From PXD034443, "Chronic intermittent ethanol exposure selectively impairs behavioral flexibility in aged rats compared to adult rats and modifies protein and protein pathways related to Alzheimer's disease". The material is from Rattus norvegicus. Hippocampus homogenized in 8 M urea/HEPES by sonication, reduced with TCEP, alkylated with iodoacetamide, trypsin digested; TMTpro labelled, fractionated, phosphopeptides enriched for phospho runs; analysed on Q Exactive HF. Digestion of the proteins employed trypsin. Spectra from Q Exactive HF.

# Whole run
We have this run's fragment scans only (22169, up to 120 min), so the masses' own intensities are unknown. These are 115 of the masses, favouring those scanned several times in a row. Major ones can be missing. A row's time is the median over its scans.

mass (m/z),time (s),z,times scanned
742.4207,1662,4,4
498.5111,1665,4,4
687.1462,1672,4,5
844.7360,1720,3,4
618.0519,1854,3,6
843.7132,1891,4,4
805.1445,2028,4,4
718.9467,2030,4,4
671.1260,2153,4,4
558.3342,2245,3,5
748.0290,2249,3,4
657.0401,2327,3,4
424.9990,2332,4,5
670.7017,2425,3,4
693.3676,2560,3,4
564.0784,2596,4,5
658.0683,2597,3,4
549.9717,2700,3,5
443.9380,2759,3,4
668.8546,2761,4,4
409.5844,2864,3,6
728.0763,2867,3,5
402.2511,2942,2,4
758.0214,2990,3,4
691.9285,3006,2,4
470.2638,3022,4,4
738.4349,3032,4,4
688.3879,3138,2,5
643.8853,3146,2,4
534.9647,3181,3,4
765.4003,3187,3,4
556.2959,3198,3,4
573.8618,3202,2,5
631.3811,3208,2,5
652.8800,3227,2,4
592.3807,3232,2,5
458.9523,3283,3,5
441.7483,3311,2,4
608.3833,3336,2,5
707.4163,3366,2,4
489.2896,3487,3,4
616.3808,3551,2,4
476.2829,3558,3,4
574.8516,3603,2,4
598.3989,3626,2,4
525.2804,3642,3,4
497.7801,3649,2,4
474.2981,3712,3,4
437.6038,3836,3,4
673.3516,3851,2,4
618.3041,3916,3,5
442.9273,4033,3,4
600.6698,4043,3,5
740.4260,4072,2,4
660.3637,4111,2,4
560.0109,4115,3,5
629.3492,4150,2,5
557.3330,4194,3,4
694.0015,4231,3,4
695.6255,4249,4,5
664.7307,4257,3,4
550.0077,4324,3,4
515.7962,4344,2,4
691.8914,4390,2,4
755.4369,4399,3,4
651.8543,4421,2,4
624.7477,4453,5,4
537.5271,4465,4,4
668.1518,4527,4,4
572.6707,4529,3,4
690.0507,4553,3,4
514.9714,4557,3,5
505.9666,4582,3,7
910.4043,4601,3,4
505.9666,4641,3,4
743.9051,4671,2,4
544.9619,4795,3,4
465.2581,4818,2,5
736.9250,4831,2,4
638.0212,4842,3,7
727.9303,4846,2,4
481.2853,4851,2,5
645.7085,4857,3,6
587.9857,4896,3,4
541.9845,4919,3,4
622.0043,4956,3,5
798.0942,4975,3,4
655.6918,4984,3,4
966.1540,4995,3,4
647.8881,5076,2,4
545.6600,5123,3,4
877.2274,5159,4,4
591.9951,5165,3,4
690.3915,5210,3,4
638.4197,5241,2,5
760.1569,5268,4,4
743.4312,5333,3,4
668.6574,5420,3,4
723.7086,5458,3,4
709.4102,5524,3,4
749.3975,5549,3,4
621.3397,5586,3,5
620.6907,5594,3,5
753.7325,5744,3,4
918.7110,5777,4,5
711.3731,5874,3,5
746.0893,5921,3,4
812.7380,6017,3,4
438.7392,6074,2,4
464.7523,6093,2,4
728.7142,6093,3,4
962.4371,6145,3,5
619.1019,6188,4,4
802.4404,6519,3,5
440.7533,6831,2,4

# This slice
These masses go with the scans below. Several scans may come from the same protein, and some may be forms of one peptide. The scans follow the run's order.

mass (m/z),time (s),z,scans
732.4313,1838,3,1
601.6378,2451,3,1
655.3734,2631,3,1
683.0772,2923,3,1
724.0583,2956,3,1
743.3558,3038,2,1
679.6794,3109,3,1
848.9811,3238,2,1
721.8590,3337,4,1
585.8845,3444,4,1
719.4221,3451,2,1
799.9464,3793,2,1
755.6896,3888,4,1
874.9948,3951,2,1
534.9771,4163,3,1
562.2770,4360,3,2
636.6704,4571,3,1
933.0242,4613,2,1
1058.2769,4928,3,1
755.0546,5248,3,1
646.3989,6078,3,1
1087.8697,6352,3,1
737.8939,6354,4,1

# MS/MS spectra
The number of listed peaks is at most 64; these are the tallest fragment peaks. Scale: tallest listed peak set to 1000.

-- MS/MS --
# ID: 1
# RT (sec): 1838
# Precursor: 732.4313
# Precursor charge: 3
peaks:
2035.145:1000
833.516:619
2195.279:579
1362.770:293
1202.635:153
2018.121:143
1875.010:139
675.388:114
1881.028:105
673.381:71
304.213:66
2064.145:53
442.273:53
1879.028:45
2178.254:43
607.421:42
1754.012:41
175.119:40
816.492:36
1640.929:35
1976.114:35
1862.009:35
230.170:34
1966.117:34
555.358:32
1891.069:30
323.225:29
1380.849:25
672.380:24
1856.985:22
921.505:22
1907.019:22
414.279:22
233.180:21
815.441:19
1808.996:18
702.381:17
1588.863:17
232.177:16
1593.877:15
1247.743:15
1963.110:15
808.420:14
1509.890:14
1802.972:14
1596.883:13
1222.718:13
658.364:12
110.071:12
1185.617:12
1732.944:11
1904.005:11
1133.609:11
Assignments: 175.119 -> y1 +R, 607.421 -> y2 +K(tmtpro), 304.213 -> y2(2+), 833.516 -> y4 +PE, 1380.849 -> y6 +K(tmtpro)D, 1509.890 -> y7 +E, 1640.929 -> y8 +M, 1754.012 -> y9 +L, 442.273 -> b1 +(tmtpro)-H, 555.358 -> b2 +L, 815.441 -> b4 +ME, 1247.743 -> b5 +K(tmtpro), 1362.770 -> b6 +D, 1588.863 -> b8 +PE, 816.492 -> y4-17, 673.381 -> b6-17(2+), 414.279 -> a1, 2195.279 -> precursor, 808.420 -> int MEK(tmtpro)D, 110.071 -> imm H
Top candidate: (tmtpro)-HLMEK(tmtpro)DPEK(tmtpro)R
How sure: 0.99

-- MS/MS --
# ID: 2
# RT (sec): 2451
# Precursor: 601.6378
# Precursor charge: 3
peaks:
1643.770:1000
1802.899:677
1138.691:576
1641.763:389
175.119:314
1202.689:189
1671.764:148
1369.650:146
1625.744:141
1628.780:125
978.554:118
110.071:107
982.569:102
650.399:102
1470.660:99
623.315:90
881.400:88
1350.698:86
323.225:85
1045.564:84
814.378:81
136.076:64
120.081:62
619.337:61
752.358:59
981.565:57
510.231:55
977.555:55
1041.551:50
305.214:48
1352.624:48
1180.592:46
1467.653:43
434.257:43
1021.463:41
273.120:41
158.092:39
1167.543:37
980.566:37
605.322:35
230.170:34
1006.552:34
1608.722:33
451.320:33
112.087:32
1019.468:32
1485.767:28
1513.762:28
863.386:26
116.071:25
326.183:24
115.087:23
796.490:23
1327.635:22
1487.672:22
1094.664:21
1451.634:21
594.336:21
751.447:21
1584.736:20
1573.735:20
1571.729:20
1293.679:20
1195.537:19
Assignments: 175.119 -> y1 +R, 510.231 -> y4 +GYD, 623.315 -> y5 +L, 752.358 -> y6 +E, 881.400 -> y7 +E, 1369.650 -> y11, 434.257 -> b1 +(tmtpro)-E, 619.337 -> b3 +GQ, 1180.592 -> b7, 1293.679 -> b8 +L, 1350.698 -> b9 +G, 1513.762 -> b10 +Y, 1628.780 -> b11 +D, 158.092 -> y1-17, 273.120 -> y2-17, 863.386 -> y7-18, 1167.543 -> y9-17, 1352.624 -> y11-17, 1485.767 -> a10, 1802.899 -> precursor, 112.087 -> imm R-17, 120.081 -> imm F, 136.076 -> imm Y, 305.214 -> tag ion
Top candidate: (tmtpro)-EGQFREELGYDR
How sure: 0.99

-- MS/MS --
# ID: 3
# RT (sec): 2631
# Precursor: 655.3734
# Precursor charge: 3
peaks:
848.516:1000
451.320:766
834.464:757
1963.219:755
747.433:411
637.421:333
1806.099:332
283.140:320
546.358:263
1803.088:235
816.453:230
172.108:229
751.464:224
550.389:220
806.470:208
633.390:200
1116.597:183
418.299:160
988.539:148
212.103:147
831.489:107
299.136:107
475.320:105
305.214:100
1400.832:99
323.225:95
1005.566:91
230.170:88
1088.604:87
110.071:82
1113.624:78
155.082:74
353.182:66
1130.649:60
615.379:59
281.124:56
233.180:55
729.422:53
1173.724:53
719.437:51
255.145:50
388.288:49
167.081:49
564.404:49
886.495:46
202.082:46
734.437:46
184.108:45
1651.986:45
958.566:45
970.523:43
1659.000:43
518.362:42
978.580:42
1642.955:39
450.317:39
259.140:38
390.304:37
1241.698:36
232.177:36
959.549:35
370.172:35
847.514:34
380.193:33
Assignments: 451.320 -> y1 +K(tmtpro), 550.389 -> y2 +V, 637.421 -> y3 +S, 751.464 -> y4 +N, 848.516 -> y5 +P, 1130.649 -> y8 +PGQ, 418.299 -> b1 +(tmtpro)-L, 475.320 -> b2 +G, 546.358 -> b3 +A, 633.390 -> b4 +S, 747.433 -> b5 +N, 834.464 -> b6 +S, 988.539 -> b8 +PG, 1116.597 -> b9 +Q, 734.437 -> y4-17, 831.489 -> y5-17, 958.566 -> y6-18, 959.549 -> y6-17, 1113.624 -> y8-17, 615.379 -> b4-18, 729.422 -> b5-18, 816.453 -> b6-18, 970.523 -> b8-18, 390.304 -> a1, 518.362 -> a3, 719.437 -> a5, 806.470 -> a6, 1088.604 -> a9, 155.082 -> int PG, 184.108 -> int PN-28, 202.082 -> int SN, 212.103 -> int PN, 281.124 -> int NSP-18, 283.140 -> int PGQ, 299.136 -> int NSP, 370.172 -> int SPGQ, 380.193 -> int PGQP, 305.214 -> tag ion
Top candidate: (tmtpro)-LGASNSPGQPNSVK(tmtpro)
How sure: 0.99

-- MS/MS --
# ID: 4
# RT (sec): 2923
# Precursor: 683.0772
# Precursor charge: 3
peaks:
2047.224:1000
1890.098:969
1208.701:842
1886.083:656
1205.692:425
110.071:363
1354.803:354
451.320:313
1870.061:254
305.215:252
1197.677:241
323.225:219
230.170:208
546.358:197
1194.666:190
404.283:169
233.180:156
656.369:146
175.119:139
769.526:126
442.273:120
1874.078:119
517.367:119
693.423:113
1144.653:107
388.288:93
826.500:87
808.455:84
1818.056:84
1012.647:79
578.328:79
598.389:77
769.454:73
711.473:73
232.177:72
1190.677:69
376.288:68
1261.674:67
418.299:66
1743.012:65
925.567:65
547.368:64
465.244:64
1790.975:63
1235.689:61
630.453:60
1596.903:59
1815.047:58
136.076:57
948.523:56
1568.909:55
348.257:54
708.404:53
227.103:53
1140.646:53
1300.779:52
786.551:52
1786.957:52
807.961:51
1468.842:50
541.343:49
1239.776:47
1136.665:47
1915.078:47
Assignments: 451.320 -> y1 +K(tmtpro), 693.423 -> y3 +NQ, 808.455 -> y4 +N(deam), 1261.674 -> y8, 404.283 -> b1 +(tmtpro)-V, 517.367 -> b2 +L, 630.453 -> b3 +I, 786.551 -> b4 +R, 1012.647 -> b6 +PE, 1239.776 -> b8 +VQ, 1354.803 -> b9 +N(deam), 1468.842 -> b10 +N, 1596.903 -> b11 +Q, 769.526 -> b4-17, 376.288 -> a1, 1568.909 -> a11, 2047.224 -> precursor, 305.215 -> tag ion
Top candidate: (tmtpro)-VLIRPEVQN(deam)NQK(tmtpro)
How sure: 0.99

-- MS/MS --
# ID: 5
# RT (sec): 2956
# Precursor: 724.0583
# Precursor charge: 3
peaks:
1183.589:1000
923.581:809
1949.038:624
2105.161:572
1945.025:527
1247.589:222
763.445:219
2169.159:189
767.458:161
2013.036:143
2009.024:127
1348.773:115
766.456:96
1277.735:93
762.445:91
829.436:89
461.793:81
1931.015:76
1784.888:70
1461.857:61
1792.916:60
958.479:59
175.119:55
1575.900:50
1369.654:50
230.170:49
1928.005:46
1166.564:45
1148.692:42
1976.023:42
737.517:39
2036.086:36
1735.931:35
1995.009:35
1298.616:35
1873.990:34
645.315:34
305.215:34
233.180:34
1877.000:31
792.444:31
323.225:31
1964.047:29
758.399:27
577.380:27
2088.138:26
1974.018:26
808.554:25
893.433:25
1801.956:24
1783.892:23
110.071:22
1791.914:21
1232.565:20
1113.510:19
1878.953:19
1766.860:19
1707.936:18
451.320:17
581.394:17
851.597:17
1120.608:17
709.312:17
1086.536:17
Assignments: 175.119 -> y1 +R, 709.312 -> y5, 893.433 -> y7 +AI, 1247.589 -> y10 +PQE, 737.517 -> b1 +(tmtpro)-K(tmtpro), 808.554 -> b2 +A, 923.581 -> b3 +D, 1148.692 -> b5 +PQ, 1277.735 -> b6 +E, 1348.773 -> b7 +A, 1461.857 -> b8 +I, 1575.900 -> b9 +N, 1735.931 -> b10 +C(cam), 645.315 -> y5-64, 758.399 -> y6-64, 829.436 -> y7-64, 958.479 -> y8-64, 1086.536 -> y9-64, 1183.589 -> y10-64, 1298.616 -> y11-64, 1369.654 -> y12-64, 1707.936 -> a10, 305.215 -> tag ion
Top candidate: (tmtpro)-K(tmtpro)ADPQEAINC(cam)LM(ox)R
How sure: 0.99

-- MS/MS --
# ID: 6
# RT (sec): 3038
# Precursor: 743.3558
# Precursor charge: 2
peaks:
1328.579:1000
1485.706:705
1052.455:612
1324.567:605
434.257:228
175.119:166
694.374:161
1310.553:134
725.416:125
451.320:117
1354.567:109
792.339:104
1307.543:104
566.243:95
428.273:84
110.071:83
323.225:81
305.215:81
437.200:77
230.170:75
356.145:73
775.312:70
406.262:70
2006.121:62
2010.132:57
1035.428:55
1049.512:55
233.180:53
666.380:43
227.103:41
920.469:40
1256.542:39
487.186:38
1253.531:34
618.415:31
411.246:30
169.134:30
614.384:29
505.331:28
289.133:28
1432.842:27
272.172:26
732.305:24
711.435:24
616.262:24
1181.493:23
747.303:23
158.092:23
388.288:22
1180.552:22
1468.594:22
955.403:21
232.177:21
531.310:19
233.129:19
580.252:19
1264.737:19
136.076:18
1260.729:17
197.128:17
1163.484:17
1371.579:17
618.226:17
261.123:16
Assignments: 175.119 -> y1 +R, 437.200 -> y3 +MM, 566.243 -> y4 +E, 792.339 -> y6 +PE, 955.403 -> y7 +Y, 1052.455 -> y8 +P, 434.257 -> b1 +(tmtpro)-E, 531.310 -> b2 +P, 694.374 -> b3 +Y, 920.469 -> b5 +PE, 1049.512 -> b6 +E, 1180.552 -> b7 +M, 158.092 -> y1-17, 289.133 -> y2-17, 775.312 -> y6-17, 1035.428 -> y8-17, 406.262 -> a1, 666.380 -> a3, 1485.706 -> precursor, 356.145 -> int PEE, 487.186 -> int PEEM, 616.262 -> int PYPEE, 618.226 -> int PEEMM, 747.303 -> int PYPEEM, 136.076 -> imm Y, 305.215 -> tag ion
Top candidate: (tmtpro)-EPYPEEMMR
How sure: 0.99

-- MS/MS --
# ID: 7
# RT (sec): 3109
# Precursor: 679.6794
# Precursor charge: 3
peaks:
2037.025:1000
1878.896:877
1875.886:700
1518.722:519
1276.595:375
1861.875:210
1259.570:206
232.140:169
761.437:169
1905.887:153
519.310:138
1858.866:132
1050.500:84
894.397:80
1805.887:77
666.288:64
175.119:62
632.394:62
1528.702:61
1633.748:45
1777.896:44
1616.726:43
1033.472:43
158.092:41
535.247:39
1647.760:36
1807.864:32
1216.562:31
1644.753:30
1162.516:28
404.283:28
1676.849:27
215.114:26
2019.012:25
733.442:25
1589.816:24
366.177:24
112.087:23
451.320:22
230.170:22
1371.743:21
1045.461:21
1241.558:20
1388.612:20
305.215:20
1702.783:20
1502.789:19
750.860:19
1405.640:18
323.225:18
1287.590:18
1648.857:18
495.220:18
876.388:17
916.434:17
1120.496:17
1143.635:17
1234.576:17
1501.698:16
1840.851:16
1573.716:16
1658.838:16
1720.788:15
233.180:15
Assignments: 175.119 -> y1 +R, 232.140 -> y2 +G, 535.247 -> y5 +SSE, 666.288 -> y6 +M, 894.397 -> y8 +EV, 1050.500 -> y9 +R, 1276.595 -> y11 +PE, 1405.640 -> y12 +E, 1518.722 -> y13 +L, 1633.748 -> y14 +D, 404.283 -> b1 +(tmtpro)-V, 519.310 -> b2 +D, 632.394 -> b3 +L, 761.437 -> b4 +E, 1143.635 -> b7 +PER, 1371.743 -> b9 +EV, 1502.789 -> b10 +M, 1589.816 -> b11 +S, 1676.849 -> b12 +S, 1805.887 -> b13 +E, 158.092 -> y1-17, 215.114 -> y2-17, 876.388 -> y8-18, 1033.472 -> y9-17, 1162.516 -> y10-17, 1259.570 -> y11-17, 1388.612 -> y12-17, 1501.698 -> y13-17, 750.860 -> y13-18(2+), 1616.726 -> y14-17, 1658.838 -> b12-18, 733.442 -> a4, 1648.857 -> a12, 1777.896 -> a13, 2037.025 -> precursor, 112.087 -> imm R-17, 305.215 -> tag ion
Top candidate: (tmtpro)-VDLEPEREVMSSEGR
How sure: 0.99

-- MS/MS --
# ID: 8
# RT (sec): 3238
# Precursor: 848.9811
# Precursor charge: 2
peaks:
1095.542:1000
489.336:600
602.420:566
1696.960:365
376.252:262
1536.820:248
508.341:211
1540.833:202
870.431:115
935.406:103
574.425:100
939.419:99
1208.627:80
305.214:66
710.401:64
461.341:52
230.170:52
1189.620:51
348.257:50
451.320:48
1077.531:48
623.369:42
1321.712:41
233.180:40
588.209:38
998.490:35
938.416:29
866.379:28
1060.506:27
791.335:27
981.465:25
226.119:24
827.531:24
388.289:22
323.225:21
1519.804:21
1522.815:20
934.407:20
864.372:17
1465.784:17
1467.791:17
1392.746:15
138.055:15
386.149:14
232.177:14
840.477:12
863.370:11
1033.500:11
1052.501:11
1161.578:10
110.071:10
Assignments: 451.320 -> y1 +K(tmtpro), 508.341 -> y2 +G, 623.369 -> y3 +D, 710.401 -> y4 +S, 870.431 -> y5 +C(cam), 998.490 -> y6 +Q, 1095.542 -> y7 +P, 1208.627 -> y8 +I, 1321.712 -> y9 +L, 376.252 -> b1 +(tmtpro)-A, 489.336 -> b2 +L, 602.420 -> b3 +I, 827.531 -> b5 +PQ, 1189.620 -> b8 +C(cam)SD, 981.465 -> y6-17, 1077.531 -> y7-18, 348.257 -> a1, 461.341 -> a2, 574.425 -> a3, 1696.960 -> precursor, 226.119 -> int PQ, 386.149 -> int PQC(cam), 588.209 -> int PQC(cam)SD, 305.214 -> tag ion
Top candidate: (tmtpro)-ALIPQC(cam)SDGK(tmtpro)
How sure: 0.99

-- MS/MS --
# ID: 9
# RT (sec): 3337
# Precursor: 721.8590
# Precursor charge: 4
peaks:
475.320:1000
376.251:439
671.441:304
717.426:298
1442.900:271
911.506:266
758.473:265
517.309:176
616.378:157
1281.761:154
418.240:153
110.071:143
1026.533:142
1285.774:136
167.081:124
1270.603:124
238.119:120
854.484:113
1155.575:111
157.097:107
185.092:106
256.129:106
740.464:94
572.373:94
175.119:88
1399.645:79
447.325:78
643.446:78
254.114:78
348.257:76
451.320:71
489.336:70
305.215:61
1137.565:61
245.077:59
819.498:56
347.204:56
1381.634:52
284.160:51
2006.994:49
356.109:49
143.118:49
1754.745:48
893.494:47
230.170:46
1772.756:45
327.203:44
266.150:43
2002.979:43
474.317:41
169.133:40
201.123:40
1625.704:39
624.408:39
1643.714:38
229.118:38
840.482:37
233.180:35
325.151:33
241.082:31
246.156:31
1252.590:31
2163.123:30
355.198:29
Assignments: 175.119 -> y1 +R, 246.156 -> y2 +A, 347.204 -> y3 +T, 418.240 -> y4 +A, 517.309 -> y5 +V, 616.378 -> y6 +V, 717.426 -> y7 +T, 854.484 -> y8 +H, 911.506 -> y9 +G, 1026.533 -> y10 +D, 1155.575 -> y11 +E, 1270.603 -> y12 +D, 1399.645 -> y13 +E, 1643.714 -> y15 +ED, 1772.756 -> y16 +E, 376.251 -> b1 +(tmtpro)-A, 475.320 -> b2 +V, 572.373 -> b3 +P, 671.441 -> b4 +V, 758.473 -> b5 +S, 893.494 -> y9-18, 1137.565 -> y11-18, 1252.590 -> y12-18, 1381.634 -> y13-18, 1625.704 -> y15-18, 1754.745 -> y16-18, 740.464 -> b5-18, 348.257 -> a1, 447.325 -> a2, 643.446 -> a4, 157.097 -> int SP-28, 167.081 -> int SP-18, 185.092 -> int SP, 201.123 -> int TV, 229.118 -> int VE, 238.119 -> int PSA-18, 245.077 -> int ED, 256.129 -> int PSA, 266.150 -> int PVS-18, 284.160 -> int PVS, 355.198 -> int PSAV, 110.071 -> imm H, 305.215 -> tag ion
Top candidate: (tmtpro)-AVPVSPSAVEEDEDEDGHTVVATAR
How sure: 0.99

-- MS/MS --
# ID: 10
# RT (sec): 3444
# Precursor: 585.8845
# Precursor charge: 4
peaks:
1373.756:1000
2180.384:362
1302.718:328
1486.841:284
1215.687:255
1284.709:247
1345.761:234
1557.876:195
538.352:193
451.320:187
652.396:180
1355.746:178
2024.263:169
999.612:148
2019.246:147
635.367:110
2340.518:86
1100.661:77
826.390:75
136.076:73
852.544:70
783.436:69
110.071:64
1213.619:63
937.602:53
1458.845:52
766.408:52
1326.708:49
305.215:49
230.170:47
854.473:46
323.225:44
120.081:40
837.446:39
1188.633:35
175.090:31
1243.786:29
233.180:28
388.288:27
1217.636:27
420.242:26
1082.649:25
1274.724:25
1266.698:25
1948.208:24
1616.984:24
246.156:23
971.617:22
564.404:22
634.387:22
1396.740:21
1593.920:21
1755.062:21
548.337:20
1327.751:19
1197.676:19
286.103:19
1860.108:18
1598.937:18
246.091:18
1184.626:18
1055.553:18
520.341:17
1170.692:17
Assignments: 451.320 -> y1 +K(tmtpro), 564.404 -> y2 +L, 937.602 -> y5 +PLY, 971.617 -> b3 +(tmtpro)-K(tmtpro)FS, 2340.518 -> precursor, 120.081 -> imm F, 136.076 -> imm Y, 305.215 -> tag ion
Top candidate: (tmtpro)-K(tmtpro)FSK(tmtpro)PLYLK(tmtpro)
How sure: 0.90

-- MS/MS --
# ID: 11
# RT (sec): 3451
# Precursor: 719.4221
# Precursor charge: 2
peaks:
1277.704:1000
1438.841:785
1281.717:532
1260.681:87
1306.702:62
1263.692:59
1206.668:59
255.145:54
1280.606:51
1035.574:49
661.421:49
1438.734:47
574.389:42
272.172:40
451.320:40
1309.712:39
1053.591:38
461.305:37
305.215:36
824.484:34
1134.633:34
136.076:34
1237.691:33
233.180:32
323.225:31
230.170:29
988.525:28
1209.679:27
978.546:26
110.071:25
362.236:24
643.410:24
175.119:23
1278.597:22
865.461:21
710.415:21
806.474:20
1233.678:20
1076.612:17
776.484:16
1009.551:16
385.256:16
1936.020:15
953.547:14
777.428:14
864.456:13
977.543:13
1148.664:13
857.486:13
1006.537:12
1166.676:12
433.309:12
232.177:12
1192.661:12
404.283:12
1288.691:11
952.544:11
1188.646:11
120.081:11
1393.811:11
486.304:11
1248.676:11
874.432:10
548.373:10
Assignments: 175.119 -> y1 +R, 272.172 -> y2 +P, 385.256 -> y3 +L, 486.304 -> y4 +T, 777.428 -> y6 +YQ, 864.456 -> y7 +S, 977.543 -> y8 +I, 1076.612 -> y9 +V, 362.236 -> b1 +(tmtpro)-G, 461.305 -> b2 +V, 574.389 -> b3 +I, 661.421 -> b4 +S, 824.484 -> b5 +Y, 952.544 -> b6 +Q, 1053.591 -> b7 +T, 1166.676 -> b8 +L, 255.145 -> y2-17, 643.410 -> b4-18, 806.474 -> b5-18, 1035.574 -> b7-18, 1148.664 -> b8-18, 433.309 -> a2, 710.415 -> precursor-18(2+), 136.076 -> imm Y, 305.215 -> tag ion
Top candidate: (tmtpro)-GVISYQTLPR
How sure: 0.99

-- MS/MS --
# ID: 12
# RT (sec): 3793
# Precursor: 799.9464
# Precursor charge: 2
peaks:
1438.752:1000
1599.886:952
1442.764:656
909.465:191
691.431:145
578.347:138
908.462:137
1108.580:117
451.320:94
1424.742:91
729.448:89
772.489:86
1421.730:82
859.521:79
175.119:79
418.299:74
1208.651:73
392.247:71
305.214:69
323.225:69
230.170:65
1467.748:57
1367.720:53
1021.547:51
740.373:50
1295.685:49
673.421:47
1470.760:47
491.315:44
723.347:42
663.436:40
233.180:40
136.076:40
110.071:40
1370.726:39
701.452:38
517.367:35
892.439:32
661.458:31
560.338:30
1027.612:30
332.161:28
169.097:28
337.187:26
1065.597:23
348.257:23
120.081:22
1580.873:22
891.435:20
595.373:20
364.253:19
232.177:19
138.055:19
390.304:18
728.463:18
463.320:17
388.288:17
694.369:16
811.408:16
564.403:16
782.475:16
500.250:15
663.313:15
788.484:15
Assignments: 175.119 -> y1 +R, 740.373 -> y6, 811.408 -> y7 +A, 908.462 -> y8 +P, 1021.547 -> y9 +I, 1108.580 -> y10 +S, 392.247 -> b1 +(tmtpro)-S, 491.315 -> b2 +V, 578.347 -> b3 +S, 691.431 -> b4 +I, 788.484 -> b5 +P, 859.521 -> b6 +A, 1027.612 -> b8 +PA, 723.347 -> y6-17, 891.435 -> y8-17, 560.338 -> b3-18, 673.421 -> b4-18, 364.253 -> a1, 463.320 -> a2, 663.436 -> a4, 332.161 -> int PAY, 337.187 -> int PAPA, 500.250 -> int PAPAY, 663.313 -> int PAPAYY, 136.076 -> imm Y, 305.214 -> tag ion
Top candidate: (tmtpro)-SVSIPAPAYYAR
How sure: 0.99

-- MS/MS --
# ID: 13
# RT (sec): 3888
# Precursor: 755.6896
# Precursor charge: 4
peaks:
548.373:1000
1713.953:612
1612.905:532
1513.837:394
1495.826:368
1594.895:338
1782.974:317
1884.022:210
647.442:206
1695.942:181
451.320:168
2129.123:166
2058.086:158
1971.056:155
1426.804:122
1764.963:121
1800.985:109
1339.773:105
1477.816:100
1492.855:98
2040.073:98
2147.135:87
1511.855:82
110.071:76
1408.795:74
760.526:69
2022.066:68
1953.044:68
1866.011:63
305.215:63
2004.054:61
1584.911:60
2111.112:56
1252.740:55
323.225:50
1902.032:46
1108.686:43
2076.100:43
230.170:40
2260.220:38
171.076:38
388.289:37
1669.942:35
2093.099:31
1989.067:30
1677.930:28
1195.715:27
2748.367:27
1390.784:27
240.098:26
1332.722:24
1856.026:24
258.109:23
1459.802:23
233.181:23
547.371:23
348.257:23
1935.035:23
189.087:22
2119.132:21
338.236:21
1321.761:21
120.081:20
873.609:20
Assignments: 451.320 -> y1 +K(tmtpro), 548.373 -> y2 +P, 647.442 -> y3 +V, 760.526 -> y4 +I, 873.609 -> y5 +L, 1108.686 -> b4, 1195.715 -> b5 +S, 1252.740 -> b6 +G, 1339.773 -> b7 +S, 1426.804 -> b8 +S, 1513.837 -> b9 +S, 1612.905 -> b10 +V, 1713.953 -> b11 +T, 1800.985 -> b12 +S, 1902.032 -> b13 +T, 1989.067 -> b14 +S, 2076.100 -> b15 +S, 2147.135 -> b16 +A, 2260.220 -> b17 +L, 1321.761 -> b7-18, 1408.795 -> b8-18, 1495.826 -> b9-18, 1594.895 -> b10-18, 1695.942 -> b11-18, 1782.974 -> b12-18, 1884.022 -> b13-18, 1971.056 -> b14-18, 2058.086 -> b15-18, 2129.123 -> b16-18, 1584.911 -> a10, 2119.132 -> a16, 171.076 -> int TS-18, 189.087 -> int TS, 305.215 -> tag ion
Top candidate: (tmtpro)-K(tmtpro)LEESGSSSVTSTSSALIVPK(tmtpro)
How sure: 0.99

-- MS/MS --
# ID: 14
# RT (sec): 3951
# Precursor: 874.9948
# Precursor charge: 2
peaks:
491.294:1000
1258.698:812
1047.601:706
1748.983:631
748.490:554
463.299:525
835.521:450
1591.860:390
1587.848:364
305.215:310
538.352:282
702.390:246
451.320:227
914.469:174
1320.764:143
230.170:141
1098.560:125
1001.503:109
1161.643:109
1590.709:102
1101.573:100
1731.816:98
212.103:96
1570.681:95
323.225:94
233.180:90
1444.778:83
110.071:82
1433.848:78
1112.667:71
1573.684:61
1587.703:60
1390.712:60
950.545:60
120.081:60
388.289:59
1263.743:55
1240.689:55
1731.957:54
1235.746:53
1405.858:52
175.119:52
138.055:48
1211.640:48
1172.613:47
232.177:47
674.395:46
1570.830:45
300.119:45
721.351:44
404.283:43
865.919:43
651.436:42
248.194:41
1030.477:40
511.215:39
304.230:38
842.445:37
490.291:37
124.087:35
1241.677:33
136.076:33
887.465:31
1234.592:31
Assignments: 451.320 -> y1 +K(tmtpro), 538.352 -> y2 +S, 651.436 -> y3 +I, 748.490 -> y4 +P, 835.521 -> y5 +S, 950.545 -> y6 +D, 1047.601 -> y7 +P, 1161.643 -> y8 +N, 1258.698 -> y9 +P, 491.294 -> b1 +(tmtpro)-W, 702.390 -> b3 +PN, 914.469 -> b5 +PD, 1001.503 -> b6 +S, 1098.560 -> b7 +P, 1211.640 -> b8 +I, 1240.689 -> y9-18, 1241.677 -> y9-17, 463.299 -> a1, 674.395 -> a3, 1748.983 -> precursor, 212.103 -> int PN, 300.119 -> int PDS, 511.215 -> int PNPDS, 305.215 -> tag ion
Top candidate: (tmtpro)-WPNPDSPISK(tmtpro)
How sure: 0.99

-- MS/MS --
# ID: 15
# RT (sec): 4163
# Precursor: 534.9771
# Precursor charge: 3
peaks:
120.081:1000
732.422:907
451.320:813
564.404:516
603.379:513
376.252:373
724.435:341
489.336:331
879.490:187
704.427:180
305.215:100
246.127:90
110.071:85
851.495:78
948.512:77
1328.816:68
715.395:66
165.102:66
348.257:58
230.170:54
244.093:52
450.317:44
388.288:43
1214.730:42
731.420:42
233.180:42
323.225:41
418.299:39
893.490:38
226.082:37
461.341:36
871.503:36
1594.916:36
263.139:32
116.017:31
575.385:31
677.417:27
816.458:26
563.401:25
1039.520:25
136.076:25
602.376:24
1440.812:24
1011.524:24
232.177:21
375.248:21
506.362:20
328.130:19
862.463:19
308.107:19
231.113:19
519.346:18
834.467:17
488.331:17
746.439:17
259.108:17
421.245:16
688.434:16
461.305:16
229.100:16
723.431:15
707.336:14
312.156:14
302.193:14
Assignments: 451.320 -> y1 +K(tmtpro), 564.404 -> y2 +L, 724.435 -> y3 +C(cam), 871.503 -> y4 +F, 376.252 -> b1 +(tmtpro)-A, 489.336 -> b2 +I, 603.379 -> b3 +N, 732.422 -> b4 +E, 879.490 -> b5 +F, 1039.520 -> b6 +C(cam), 715.395 -> b4-17, 862.463 -> b5-17, 348.257 -> a1, 461.341 -> a2, 575.385 -> a3, 704.427 -> a4, 851.495 -> a5, 1011.524 -> a6, 226.082 -> int NE-18, 244.093 -> int NE, 308.107 -> int FC(cam), 120.081 -> imm F, 305.215 -> tag ion
Top candidate: (tmtpro)-AINEFC(cam)LK(tmtpro)
How sure: 0.99

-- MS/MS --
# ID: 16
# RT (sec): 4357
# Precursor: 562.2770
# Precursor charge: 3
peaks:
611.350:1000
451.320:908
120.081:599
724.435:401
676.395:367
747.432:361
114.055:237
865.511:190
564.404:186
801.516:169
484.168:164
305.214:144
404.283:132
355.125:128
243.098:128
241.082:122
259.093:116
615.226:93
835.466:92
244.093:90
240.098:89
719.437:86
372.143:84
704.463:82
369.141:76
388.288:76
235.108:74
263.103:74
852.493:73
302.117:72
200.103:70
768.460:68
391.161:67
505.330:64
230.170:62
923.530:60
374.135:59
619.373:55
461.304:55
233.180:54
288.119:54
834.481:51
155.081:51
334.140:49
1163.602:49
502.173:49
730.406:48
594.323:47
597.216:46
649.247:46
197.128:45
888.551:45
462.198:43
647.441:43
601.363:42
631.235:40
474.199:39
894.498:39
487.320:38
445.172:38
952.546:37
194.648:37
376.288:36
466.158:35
Assignments: 451.320 -> y1 +K(tmtpro), 611.350 -> y2 +C(cam), 724.435 -> y3 +L, 852.493 -> y4 +Q, 923.530 -> y5 +A, 114.055 -> b1 +(ac)-A, 243.098 -> b2 +E, 372.143 -> b3 +E, 615.226 -> b5 +QD, 594.323 -> y2-17, 834.481 -> y4-18, 835.466 -> y4-17, 597.216 -> b5-18, 200.103 -> int AQ, 235.108 -> int DF-28, 241.082 -> int EE-18, 244.093 -> int QD, 259.093 -> int EE, 263.103 -> int DF, 334.140 -> int DFA, 391.161 -> int QDF, 462.198 -> int QDFA, 120.081 -> imm F, 305.214 -> tag ion
Top candidate: (ac)-AEEQDFAQLC(cam)K(tmtpro)
How sure: 0.99

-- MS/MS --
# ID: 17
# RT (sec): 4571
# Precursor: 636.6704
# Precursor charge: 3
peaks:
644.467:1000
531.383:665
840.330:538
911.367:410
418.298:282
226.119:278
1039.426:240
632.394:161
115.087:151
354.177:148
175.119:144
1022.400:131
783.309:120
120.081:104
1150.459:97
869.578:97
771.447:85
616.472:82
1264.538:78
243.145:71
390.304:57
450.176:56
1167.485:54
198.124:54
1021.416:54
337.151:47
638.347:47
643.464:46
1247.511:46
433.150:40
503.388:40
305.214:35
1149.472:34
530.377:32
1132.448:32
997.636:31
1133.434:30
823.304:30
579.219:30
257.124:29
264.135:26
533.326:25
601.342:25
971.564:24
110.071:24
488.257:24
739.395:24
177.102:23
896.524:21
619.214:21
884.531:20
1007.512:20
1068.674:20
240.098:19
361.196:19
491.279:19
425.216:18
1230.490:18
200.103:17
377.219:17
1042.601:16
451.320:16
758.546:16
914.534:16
Assignments: 175.119 -> y1 +R, 450.176 -> y3 +C(cam)D, 579.219 -> y4 +E, 783.309 -> y6 +FG, 840.330 -> y7 +G, 911.367 -> y8 +A, 1039.426 -> y9 +Q, 1167.485 -> y10 +Q, 1264.538 -> y11 +P, 418.298 -> b1 +(tmtpro)-L, 531.383 -> b2 +L, 644.467 -> b3 +L, 869.578 -> b5 +PQ, 997.636 -> b6 +Q, 1068.674 -> b7 +A, 433.150 -> y3-17, 619.214 -> y5-17, 823.304 -> y7-17, 1021.416 -> y9-18, 1022.400 -> y9-17, 1149.472 -> y10-18, 1150.459 -> y10-17, 1247.511 -> y11-17, 390.304 -> a1, 503.388 -> a2, 616.472 -> a3, 198.124 -> int PQ-28, 200.103 -> int QA, 226.119 -> int PQ, 257.124 -> int QQ, 354.177 -> int PQQ, 425.216 -> int PQQA, 120.081 -> imm F, 305.214 -> tag ion
Top candidate: (tmtpro)-LLLPQQAGFGEC(cam)DR
How sure: 0.99
Likely interfering peptide: (tmtpro)-EGFTQASLGLLANQR, 3+, precursor 637.02. Ions: 488.257 -> y4, 491.279 -> b2, 601.342 -> y5, 638.347 -> b3, 739.395 -> b4, 771.447 -> y7, 884.531 -> y8, 971.564 -> y9, 1042.601 -> y10

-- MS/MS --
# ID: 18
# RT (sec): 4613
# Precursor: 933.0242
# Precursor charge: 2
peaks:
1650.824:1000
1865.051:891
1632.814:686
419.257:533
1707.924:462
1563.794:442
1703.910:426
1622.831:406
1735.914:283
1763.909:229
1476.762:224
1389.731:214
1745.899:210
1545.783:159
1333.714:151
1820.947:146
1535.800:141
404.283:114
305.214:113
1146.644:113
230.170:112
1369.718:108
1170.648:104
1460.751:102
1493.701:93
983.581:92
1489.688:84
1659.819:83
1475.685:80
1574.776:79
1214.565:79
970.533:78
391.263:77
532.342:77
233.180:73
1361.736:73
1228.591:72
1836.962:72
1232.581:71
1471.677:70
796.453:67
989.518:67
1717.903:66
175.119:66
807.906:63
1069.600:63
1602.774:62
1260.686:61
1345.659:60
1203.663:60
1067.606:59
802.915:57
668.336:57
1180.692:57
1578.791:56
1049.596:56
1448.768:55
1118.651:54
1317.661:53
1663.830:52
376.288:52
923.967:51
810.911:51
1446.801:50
Assignments: 175.119 -> y1 +R, 970.533 -> y9, 1069.600 -> y10 +V, 1170.648 -> y11 +T, 1333.714 -> y12 +Y, 1446.801 -> y13 +I, 419.257 -> b1 +(tmtpro)-N, 532.342 -> b2 +I, 796.453 -> b4 +YT, 1067.606 -> b7 +VTA, 1180.692 -> b8 +L, 668.336 -> y6-17, 1049.596 -> b7-18, 391.263 -> a1, 1865.051 -> precursor, 305.214 -> tag ion
Top candidate: (tmtpro)-NIYTVTALPIGNER
How sure: 0.90

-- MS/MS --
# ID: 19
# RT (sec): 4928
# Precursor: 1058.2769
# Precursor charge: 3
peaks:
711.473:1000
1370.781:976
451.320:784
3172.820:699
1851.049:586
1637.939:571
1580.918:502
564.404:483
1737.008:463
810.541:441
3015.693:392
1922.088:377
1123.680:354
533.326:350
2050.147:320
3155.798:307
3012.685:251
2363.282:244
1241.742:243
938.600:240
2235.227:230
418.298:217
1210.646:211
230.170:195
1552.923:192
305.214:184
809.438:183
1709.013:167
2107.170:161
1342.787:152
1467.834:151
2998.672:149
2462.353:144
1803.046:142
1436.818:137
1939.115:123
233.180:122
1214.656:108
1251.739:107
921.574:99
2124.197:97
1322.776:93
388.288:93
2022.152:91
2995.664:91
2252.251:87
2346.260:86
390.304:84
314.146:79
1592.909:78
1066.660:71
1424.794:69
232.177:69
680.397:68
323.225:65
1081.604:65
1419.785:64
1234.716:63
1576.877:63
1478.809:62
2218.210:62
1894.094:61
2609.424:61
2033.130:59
Assignments: 451.320 -> y1 +K(tmtpro), 564.404 -> y2 +L, 711.473 -> y3 +F, 810.541 -> y4 +V, 938.600 -> y5 +Q, 1066.660 -> y6 +Q, 1123.680 -> y7 +G, 1251.739 -> y8 +Q, 1322.776 -> y9 +A, 1436.818 -> y10 +N, 1592.909 -> y12 +GV, 1803.046 -> y14 +PL, 418.298 -> b1 +(tmtpro)-I, 533.326 -> b2 +D, 680.397 -> b3 +F, 809.438 -> b4 +E, 1241.742 -> b5 +K(tmtpro), 1370.781 -> b6 +E, 1467.834 -> b7 +P, 1580.918 -> b8 +L, 1637.939 -> b9 +G, 1737.008 -> b10 +V, 1851.049 -> b11 +N, 1922.088 -> b12 +A, 2050.147 -> b13 +Q, 2107.170 -> b14 +G, 2235.227 -> b15 +Q, 2363.282 -> b16 +Q, 2462.353 -> b17 +V, 2609.424 -> b18 +F, 921.574 -> y5-17, 1234.716 -> y8-17, 1419.785 -> y10-17, 2033.130 -> b13-17, 2218.210 -> b15-17, 2346.260 -> b16-17, 390.304 -> a1, 1342.787 -> a6, 1552.923 -> a8, 1709.013 -> a10, 1894.094 -> a12, 2022.152 -> a13, 3172.820 -> precursor, 314.146 -> int NAQ, 305.214 -> tag ion
Top candidate: (tmtpro)-IDFEK(tmtpro)EPLGVNAQGQQVFLK(tmtpro)
How sure: 0.99

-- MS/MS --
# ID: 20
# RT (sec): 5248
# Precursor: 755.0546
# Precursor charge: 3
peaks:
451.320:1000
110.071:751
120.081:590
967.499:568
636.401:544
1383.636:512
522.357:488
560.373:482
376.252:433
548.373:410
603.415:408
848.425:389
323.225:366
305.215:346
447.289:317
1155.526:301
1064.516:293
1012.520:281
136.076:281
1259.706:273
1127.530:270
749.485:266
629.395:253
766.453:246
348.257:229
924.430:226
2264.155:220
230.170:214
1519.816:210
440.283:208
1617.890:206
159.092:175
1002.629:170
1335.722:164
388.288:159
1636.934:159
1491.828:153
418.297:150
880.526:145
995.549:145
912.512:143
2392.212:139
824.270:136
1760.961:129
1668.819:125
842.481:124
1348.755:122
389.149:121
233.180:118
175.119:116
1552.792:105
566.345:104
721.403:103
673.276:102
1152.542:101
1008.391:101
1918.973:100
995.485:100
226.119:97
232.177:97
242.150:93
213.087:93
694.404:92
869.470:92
Assignments: 451.320 -> y1 +K(tmtpro), 522.357 -> y2 +A, 636.401 -> y3 +N, 749.485 -> y4 +L, 880.526 -> y5 +M, 995.549 -> y6 +D, 1552.792 -> y10, 376.252 -> b1 +(tmtpro)-A, 447.289 -> b2 +A, 560.373 -> b3 +L, 848.425 -> b5 +C(triox)H, 995.485 -> b6 +F, 1155.526 -> b7 +C(cam), 1383.636 -> b9 +ID, 348.257 -> a1, 967.499 -> a6, 1127.530 -> a7, 389.149 -> int C(cam)ID, 110.071 -> imm H, 120.081 -> imm F, 305.215 -> tag ion
Top candidate: (tmtpro)-AALC(triox)HFC(cam)IDMLNAK(tmtpro)
How sure: 0.90

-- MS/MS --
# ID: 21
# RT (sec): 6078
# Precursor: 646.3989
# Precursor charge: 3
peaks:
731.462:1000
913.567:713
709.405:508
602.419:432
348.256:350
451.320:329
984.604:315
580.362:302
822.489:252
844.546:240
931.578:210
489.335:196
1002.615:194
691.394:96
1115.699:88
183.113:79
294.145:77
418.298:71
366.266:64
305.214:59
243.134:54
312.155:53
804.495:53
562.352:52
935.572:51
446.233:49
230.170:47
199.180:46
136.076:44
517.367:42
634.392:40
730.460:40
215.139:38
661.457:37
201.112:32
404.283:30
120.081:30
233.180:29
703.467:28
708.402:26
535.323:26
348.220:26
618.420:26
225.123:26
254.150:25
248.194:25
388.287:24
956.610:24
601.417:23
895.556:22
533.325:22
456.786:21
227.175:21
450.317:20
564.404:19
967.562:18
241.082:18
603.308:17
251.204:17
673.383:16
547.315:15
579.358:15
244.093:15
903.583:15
Assignments: 451.320 -> y1 +K(tmtpro), 580.362 -> y2 +E, 709.405 -> y3 +E, 822.489 -> y4 +I, 935.572 -> y5 +L, 418.298 -> b1 +(tmtpro)-L, 489.335 -> b2 +A, 602.419 -> b3 +L, 731.462 -> b4 +E, 844.546 -> b5 +L, 931.578 -> b6 +S, 1002.615 -> b7 +A, 1115.699 -> b8 +L, 562.352 -> y2-18, 691.394 -> y3-18, 913.567 -> b6-18, 984.604 -> b7-18, 703.467 -> a4, 903.583 -> a6, 199.180 -> int LI-28, 215.139 -> int LE-28, 225.123 -> int LE-18, 227.175 -> int LI, 243.134 -> int LE, 305.214 -> tag ion
Top candidate: (tmtpro)-LALELSALIEEK(tmtpro)
How sure: 0.99
Likely interfering peptide: (tmtpro)-MVVLGYINEAIDEGNPLK(tmtpro), 4+, precursor 646.61. Ions: 535.323 -> b2, 564.404 -> y2, 634.392 -> b3, 661.457 -> y3, 804.495 -> b5, 967.562 -> b6

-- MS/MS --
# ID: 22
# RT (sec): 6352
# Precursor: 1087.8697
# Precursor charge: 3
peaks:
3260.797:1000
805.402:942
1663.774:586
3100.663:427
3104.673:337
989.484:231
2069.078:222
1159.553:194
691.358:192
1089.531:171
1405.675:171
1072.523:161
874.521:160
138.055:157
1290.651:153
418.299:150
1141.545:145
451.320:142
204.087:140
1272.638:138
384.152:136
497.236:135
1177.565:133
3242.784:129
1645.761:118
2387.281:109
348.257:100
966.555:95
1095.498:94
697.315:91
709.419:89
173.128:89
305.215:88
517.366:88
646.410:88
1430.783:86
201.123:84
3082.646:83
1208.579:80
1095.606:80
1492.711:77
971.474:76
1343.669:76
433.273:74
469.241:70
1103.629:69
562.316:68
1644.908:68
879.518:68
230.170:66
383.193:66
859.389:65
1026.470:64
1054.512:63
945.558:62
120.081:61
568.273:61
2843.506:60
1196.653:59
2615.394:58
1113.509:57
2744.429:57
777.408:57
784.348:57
Assignments: 1343.669 -> y13, 433.273 -> b1 +(tmtpro)-Q, 562.316 -> b2 +E, 691.358 -> b3 +E, 805.402 -> b4 +N, 989.484 -> b6 +PS, 1177.565 -> b8 +TS, 1290.651 -> b9 +L, 1405.675 -> b10 +D, 1492.711 -> b11 +S, 1663.774 -> b13 +NG, 971.474 -> b6-18, 1072.523 -> b7-18, 1159.553 -> b8-18, 1272.638 -> b9-18, 1645.761 -> b13-18, 777.408 -> a4, 383.193 -> int LPDG, 384.152 -> int PDGN, 497.236 -> int PDGNI, 568.273 -> int PDGNIA, 305.215 -> tag ion
Top candidate: (tmtpro)-QEENPSTSLDSNGAALPDGNIAESLESLV
How sure: 0.90

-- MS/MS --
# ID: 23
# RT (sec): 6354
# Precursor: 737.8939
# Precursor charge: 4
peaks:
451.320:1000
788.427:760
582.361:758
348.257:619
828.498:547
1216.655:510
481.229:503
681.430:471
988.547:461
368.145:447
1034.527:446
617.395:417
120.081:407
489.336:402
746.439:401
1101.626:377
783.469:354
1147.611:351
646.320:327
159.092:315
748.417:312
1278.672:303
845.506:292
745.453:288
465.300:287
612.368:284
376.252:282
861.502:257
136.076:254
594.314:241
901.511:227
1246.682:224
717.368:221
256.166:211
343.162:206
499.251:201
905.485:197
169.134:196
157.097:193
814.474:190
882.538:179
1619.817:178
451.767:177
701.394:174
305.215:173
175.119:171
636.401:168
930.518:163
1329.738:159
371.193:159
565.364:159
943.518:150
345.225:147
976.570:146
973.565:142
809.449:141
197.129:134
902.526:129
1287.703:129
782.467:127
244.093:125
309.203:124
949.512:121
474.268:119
Assignments: 175.119 -> y1 +R, 345.225 -> y3 +GL, 474.268 -> y4 +E, 701.394 -> y6 +NL, 788.427 -> y7 +S, 901.511 -> y8 +I, 988.547 -> y9 +S, 1101.626 -> y10 +L, 1216.655 -> y11 +D, 1329.738 -> y12 +I, 376.252 -> b1 +(tmtpro)-A, 489.336 -> b2 +L, 617.395 -> b3 +Q, 745.453 -> b4 +Q, 905.485 -> b5 +C(cam), 1034.527 -> b6 +E, 1147.611 -> b7 +L, 1246.682 -> b8 +V, 1619.817 -> b11 +QNM, 949.512 -> y17-17(2+), 348.257 -> a1, 305.215 -> tag ion
Top candidate: (tmtpro)-ALQQC(cam)ELVQNMIDLSISNLEGLR
How sure: 0.99

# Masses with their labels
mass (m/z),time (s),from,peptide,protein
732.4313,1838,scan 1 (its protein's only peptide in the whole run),(tmtpro)-HLMEK(tmtpro)DPEK(tmtpro)R,Camk1 (rests on one peptide)
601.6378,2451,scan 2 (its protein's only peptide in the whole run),(tmtpro)-EGQFREELGYDR,Mlc1 (rests on one peptide)
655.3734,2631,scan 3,(tmtpro)-LGASNSPGQPNSVK(tmtpro),Rbm25
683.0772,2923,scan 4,(tmtpro)-VLIRPEVQN(deam)NQK(tmtpro),Plekha5
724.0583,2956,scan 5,(tmtpro)-K(tmtpro)ADPQEAINC(cam)LM(ox)R,Napa
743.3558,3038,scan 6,(tmtpro)-EPYPEEMMR,Tjp1
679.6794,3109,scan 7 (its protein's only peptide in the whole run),(tmtpro)-VDLEPEREVMSSEGR,Rap2c (rests on one peptide)
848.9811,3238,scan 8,(tmtpro)-ALIPQC(cam)SDGK(tmtpro),Endod1
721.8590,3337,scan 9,(tmtpro)-AVPVSPSAVEEDEDEDGHTVVATAR,Tjp1
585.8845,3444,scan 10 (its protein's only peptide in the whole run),(tmtpro)-K(tmtpro)FSK(tmtpro)PLYLK(tmtpro),Lyrm1 (rests on one peptide)
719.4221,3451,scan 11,(tmtpro)-GVISYQTLPR,Plekha5
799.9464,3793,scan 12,(tmtpro)-SVSIPAPAYYAR,Ago1
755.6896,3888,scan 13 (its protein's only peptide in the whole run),(tmtpro)-K(tmtpro)LEESGSSSVTSTSSALIVPK(tmtpro),Atrx (rests on one peptide)
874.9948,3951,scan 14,(tmtpro)-WPNPDSPISK(tmtpro),Ptprz1
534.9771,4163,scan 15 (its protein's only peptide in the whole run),(tmtpro)-AINEFC(cam)LK(tmtpro),Slc30a9 (rests on one peptide)
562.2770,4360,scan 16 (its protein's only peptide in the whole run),(ac)-AEEQDFAQLC(cam)K(tmtpro),Klhl22 (rests on one peptide)
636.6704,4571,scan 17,(tmtpro)-LLLPQQAGFGEC(cam)DR,Endod1
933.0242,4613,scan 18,(tmtpro)-NIYTVTALPIGNER,Ago1
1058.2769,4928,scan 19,(tmtpro)-IDFEK(tmtpro)EPLGVNAQGQQVFLK(tmtpro),Aco1
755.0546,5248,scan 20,(tmtpro)-AALC(triox)HFC(cam)IDMLNAK(tmtpro),Napa
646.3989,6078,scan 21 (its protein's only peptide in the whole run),(tmtpro)-LALELSALIEEK(tmtpro),Mia2 (rests on one peptide)
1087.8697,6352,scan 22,(tmtpro)-QEENPSTSLDSNGAALPDGNIAESLESLV,Ptprz1
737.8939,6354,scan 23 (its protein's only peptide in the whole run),(tmtpro)-ALQQC(cam)ELVQNMIDLSISNLEGLR,Ksr2 (rests on one peptide)

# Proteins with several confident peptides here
- Scans 4 and 11: 2 peptides of Pleckstrin homology domain containing A5 (Plekha5, E9PTG5). These scans cover residues 305-316 and 439-448 of its 1281 residues.
- Scans 5 and 20: 2 peptides of Alpha-soluble NSF attachment protein (Napa, P54921). These scans cover residues 94-106 and 209-222 of its 295 residues.
- Scans 6 and 9: 2 peptides of Tight junction protein ZO-1 (Tjp1, A0A0G2K2P5). These scans cover residues 1006-1014 and 1610-1634 of its 1765 residues.
- Scans 8 and 17: 2 peptides of Endonuclease domain containing 1 (Endod1, D3ZIP8). These scans cover residues 23-36 and 184-193 of its 500 residues.
- Scans 12 and 18: 2 peptides of Protein argonaute-1 (Ago1, A0A8I5Y871). These scans cover residues 108-121 and 805-816 of its 868 residues.
- Scans 14 and 22: 2 peptides of Receptor-type tyrosine-protein phosphatase zeta (Ptprz1, Q62656). These scans cover residues 2192-2201 and 2288-2316 of its 2316 residues.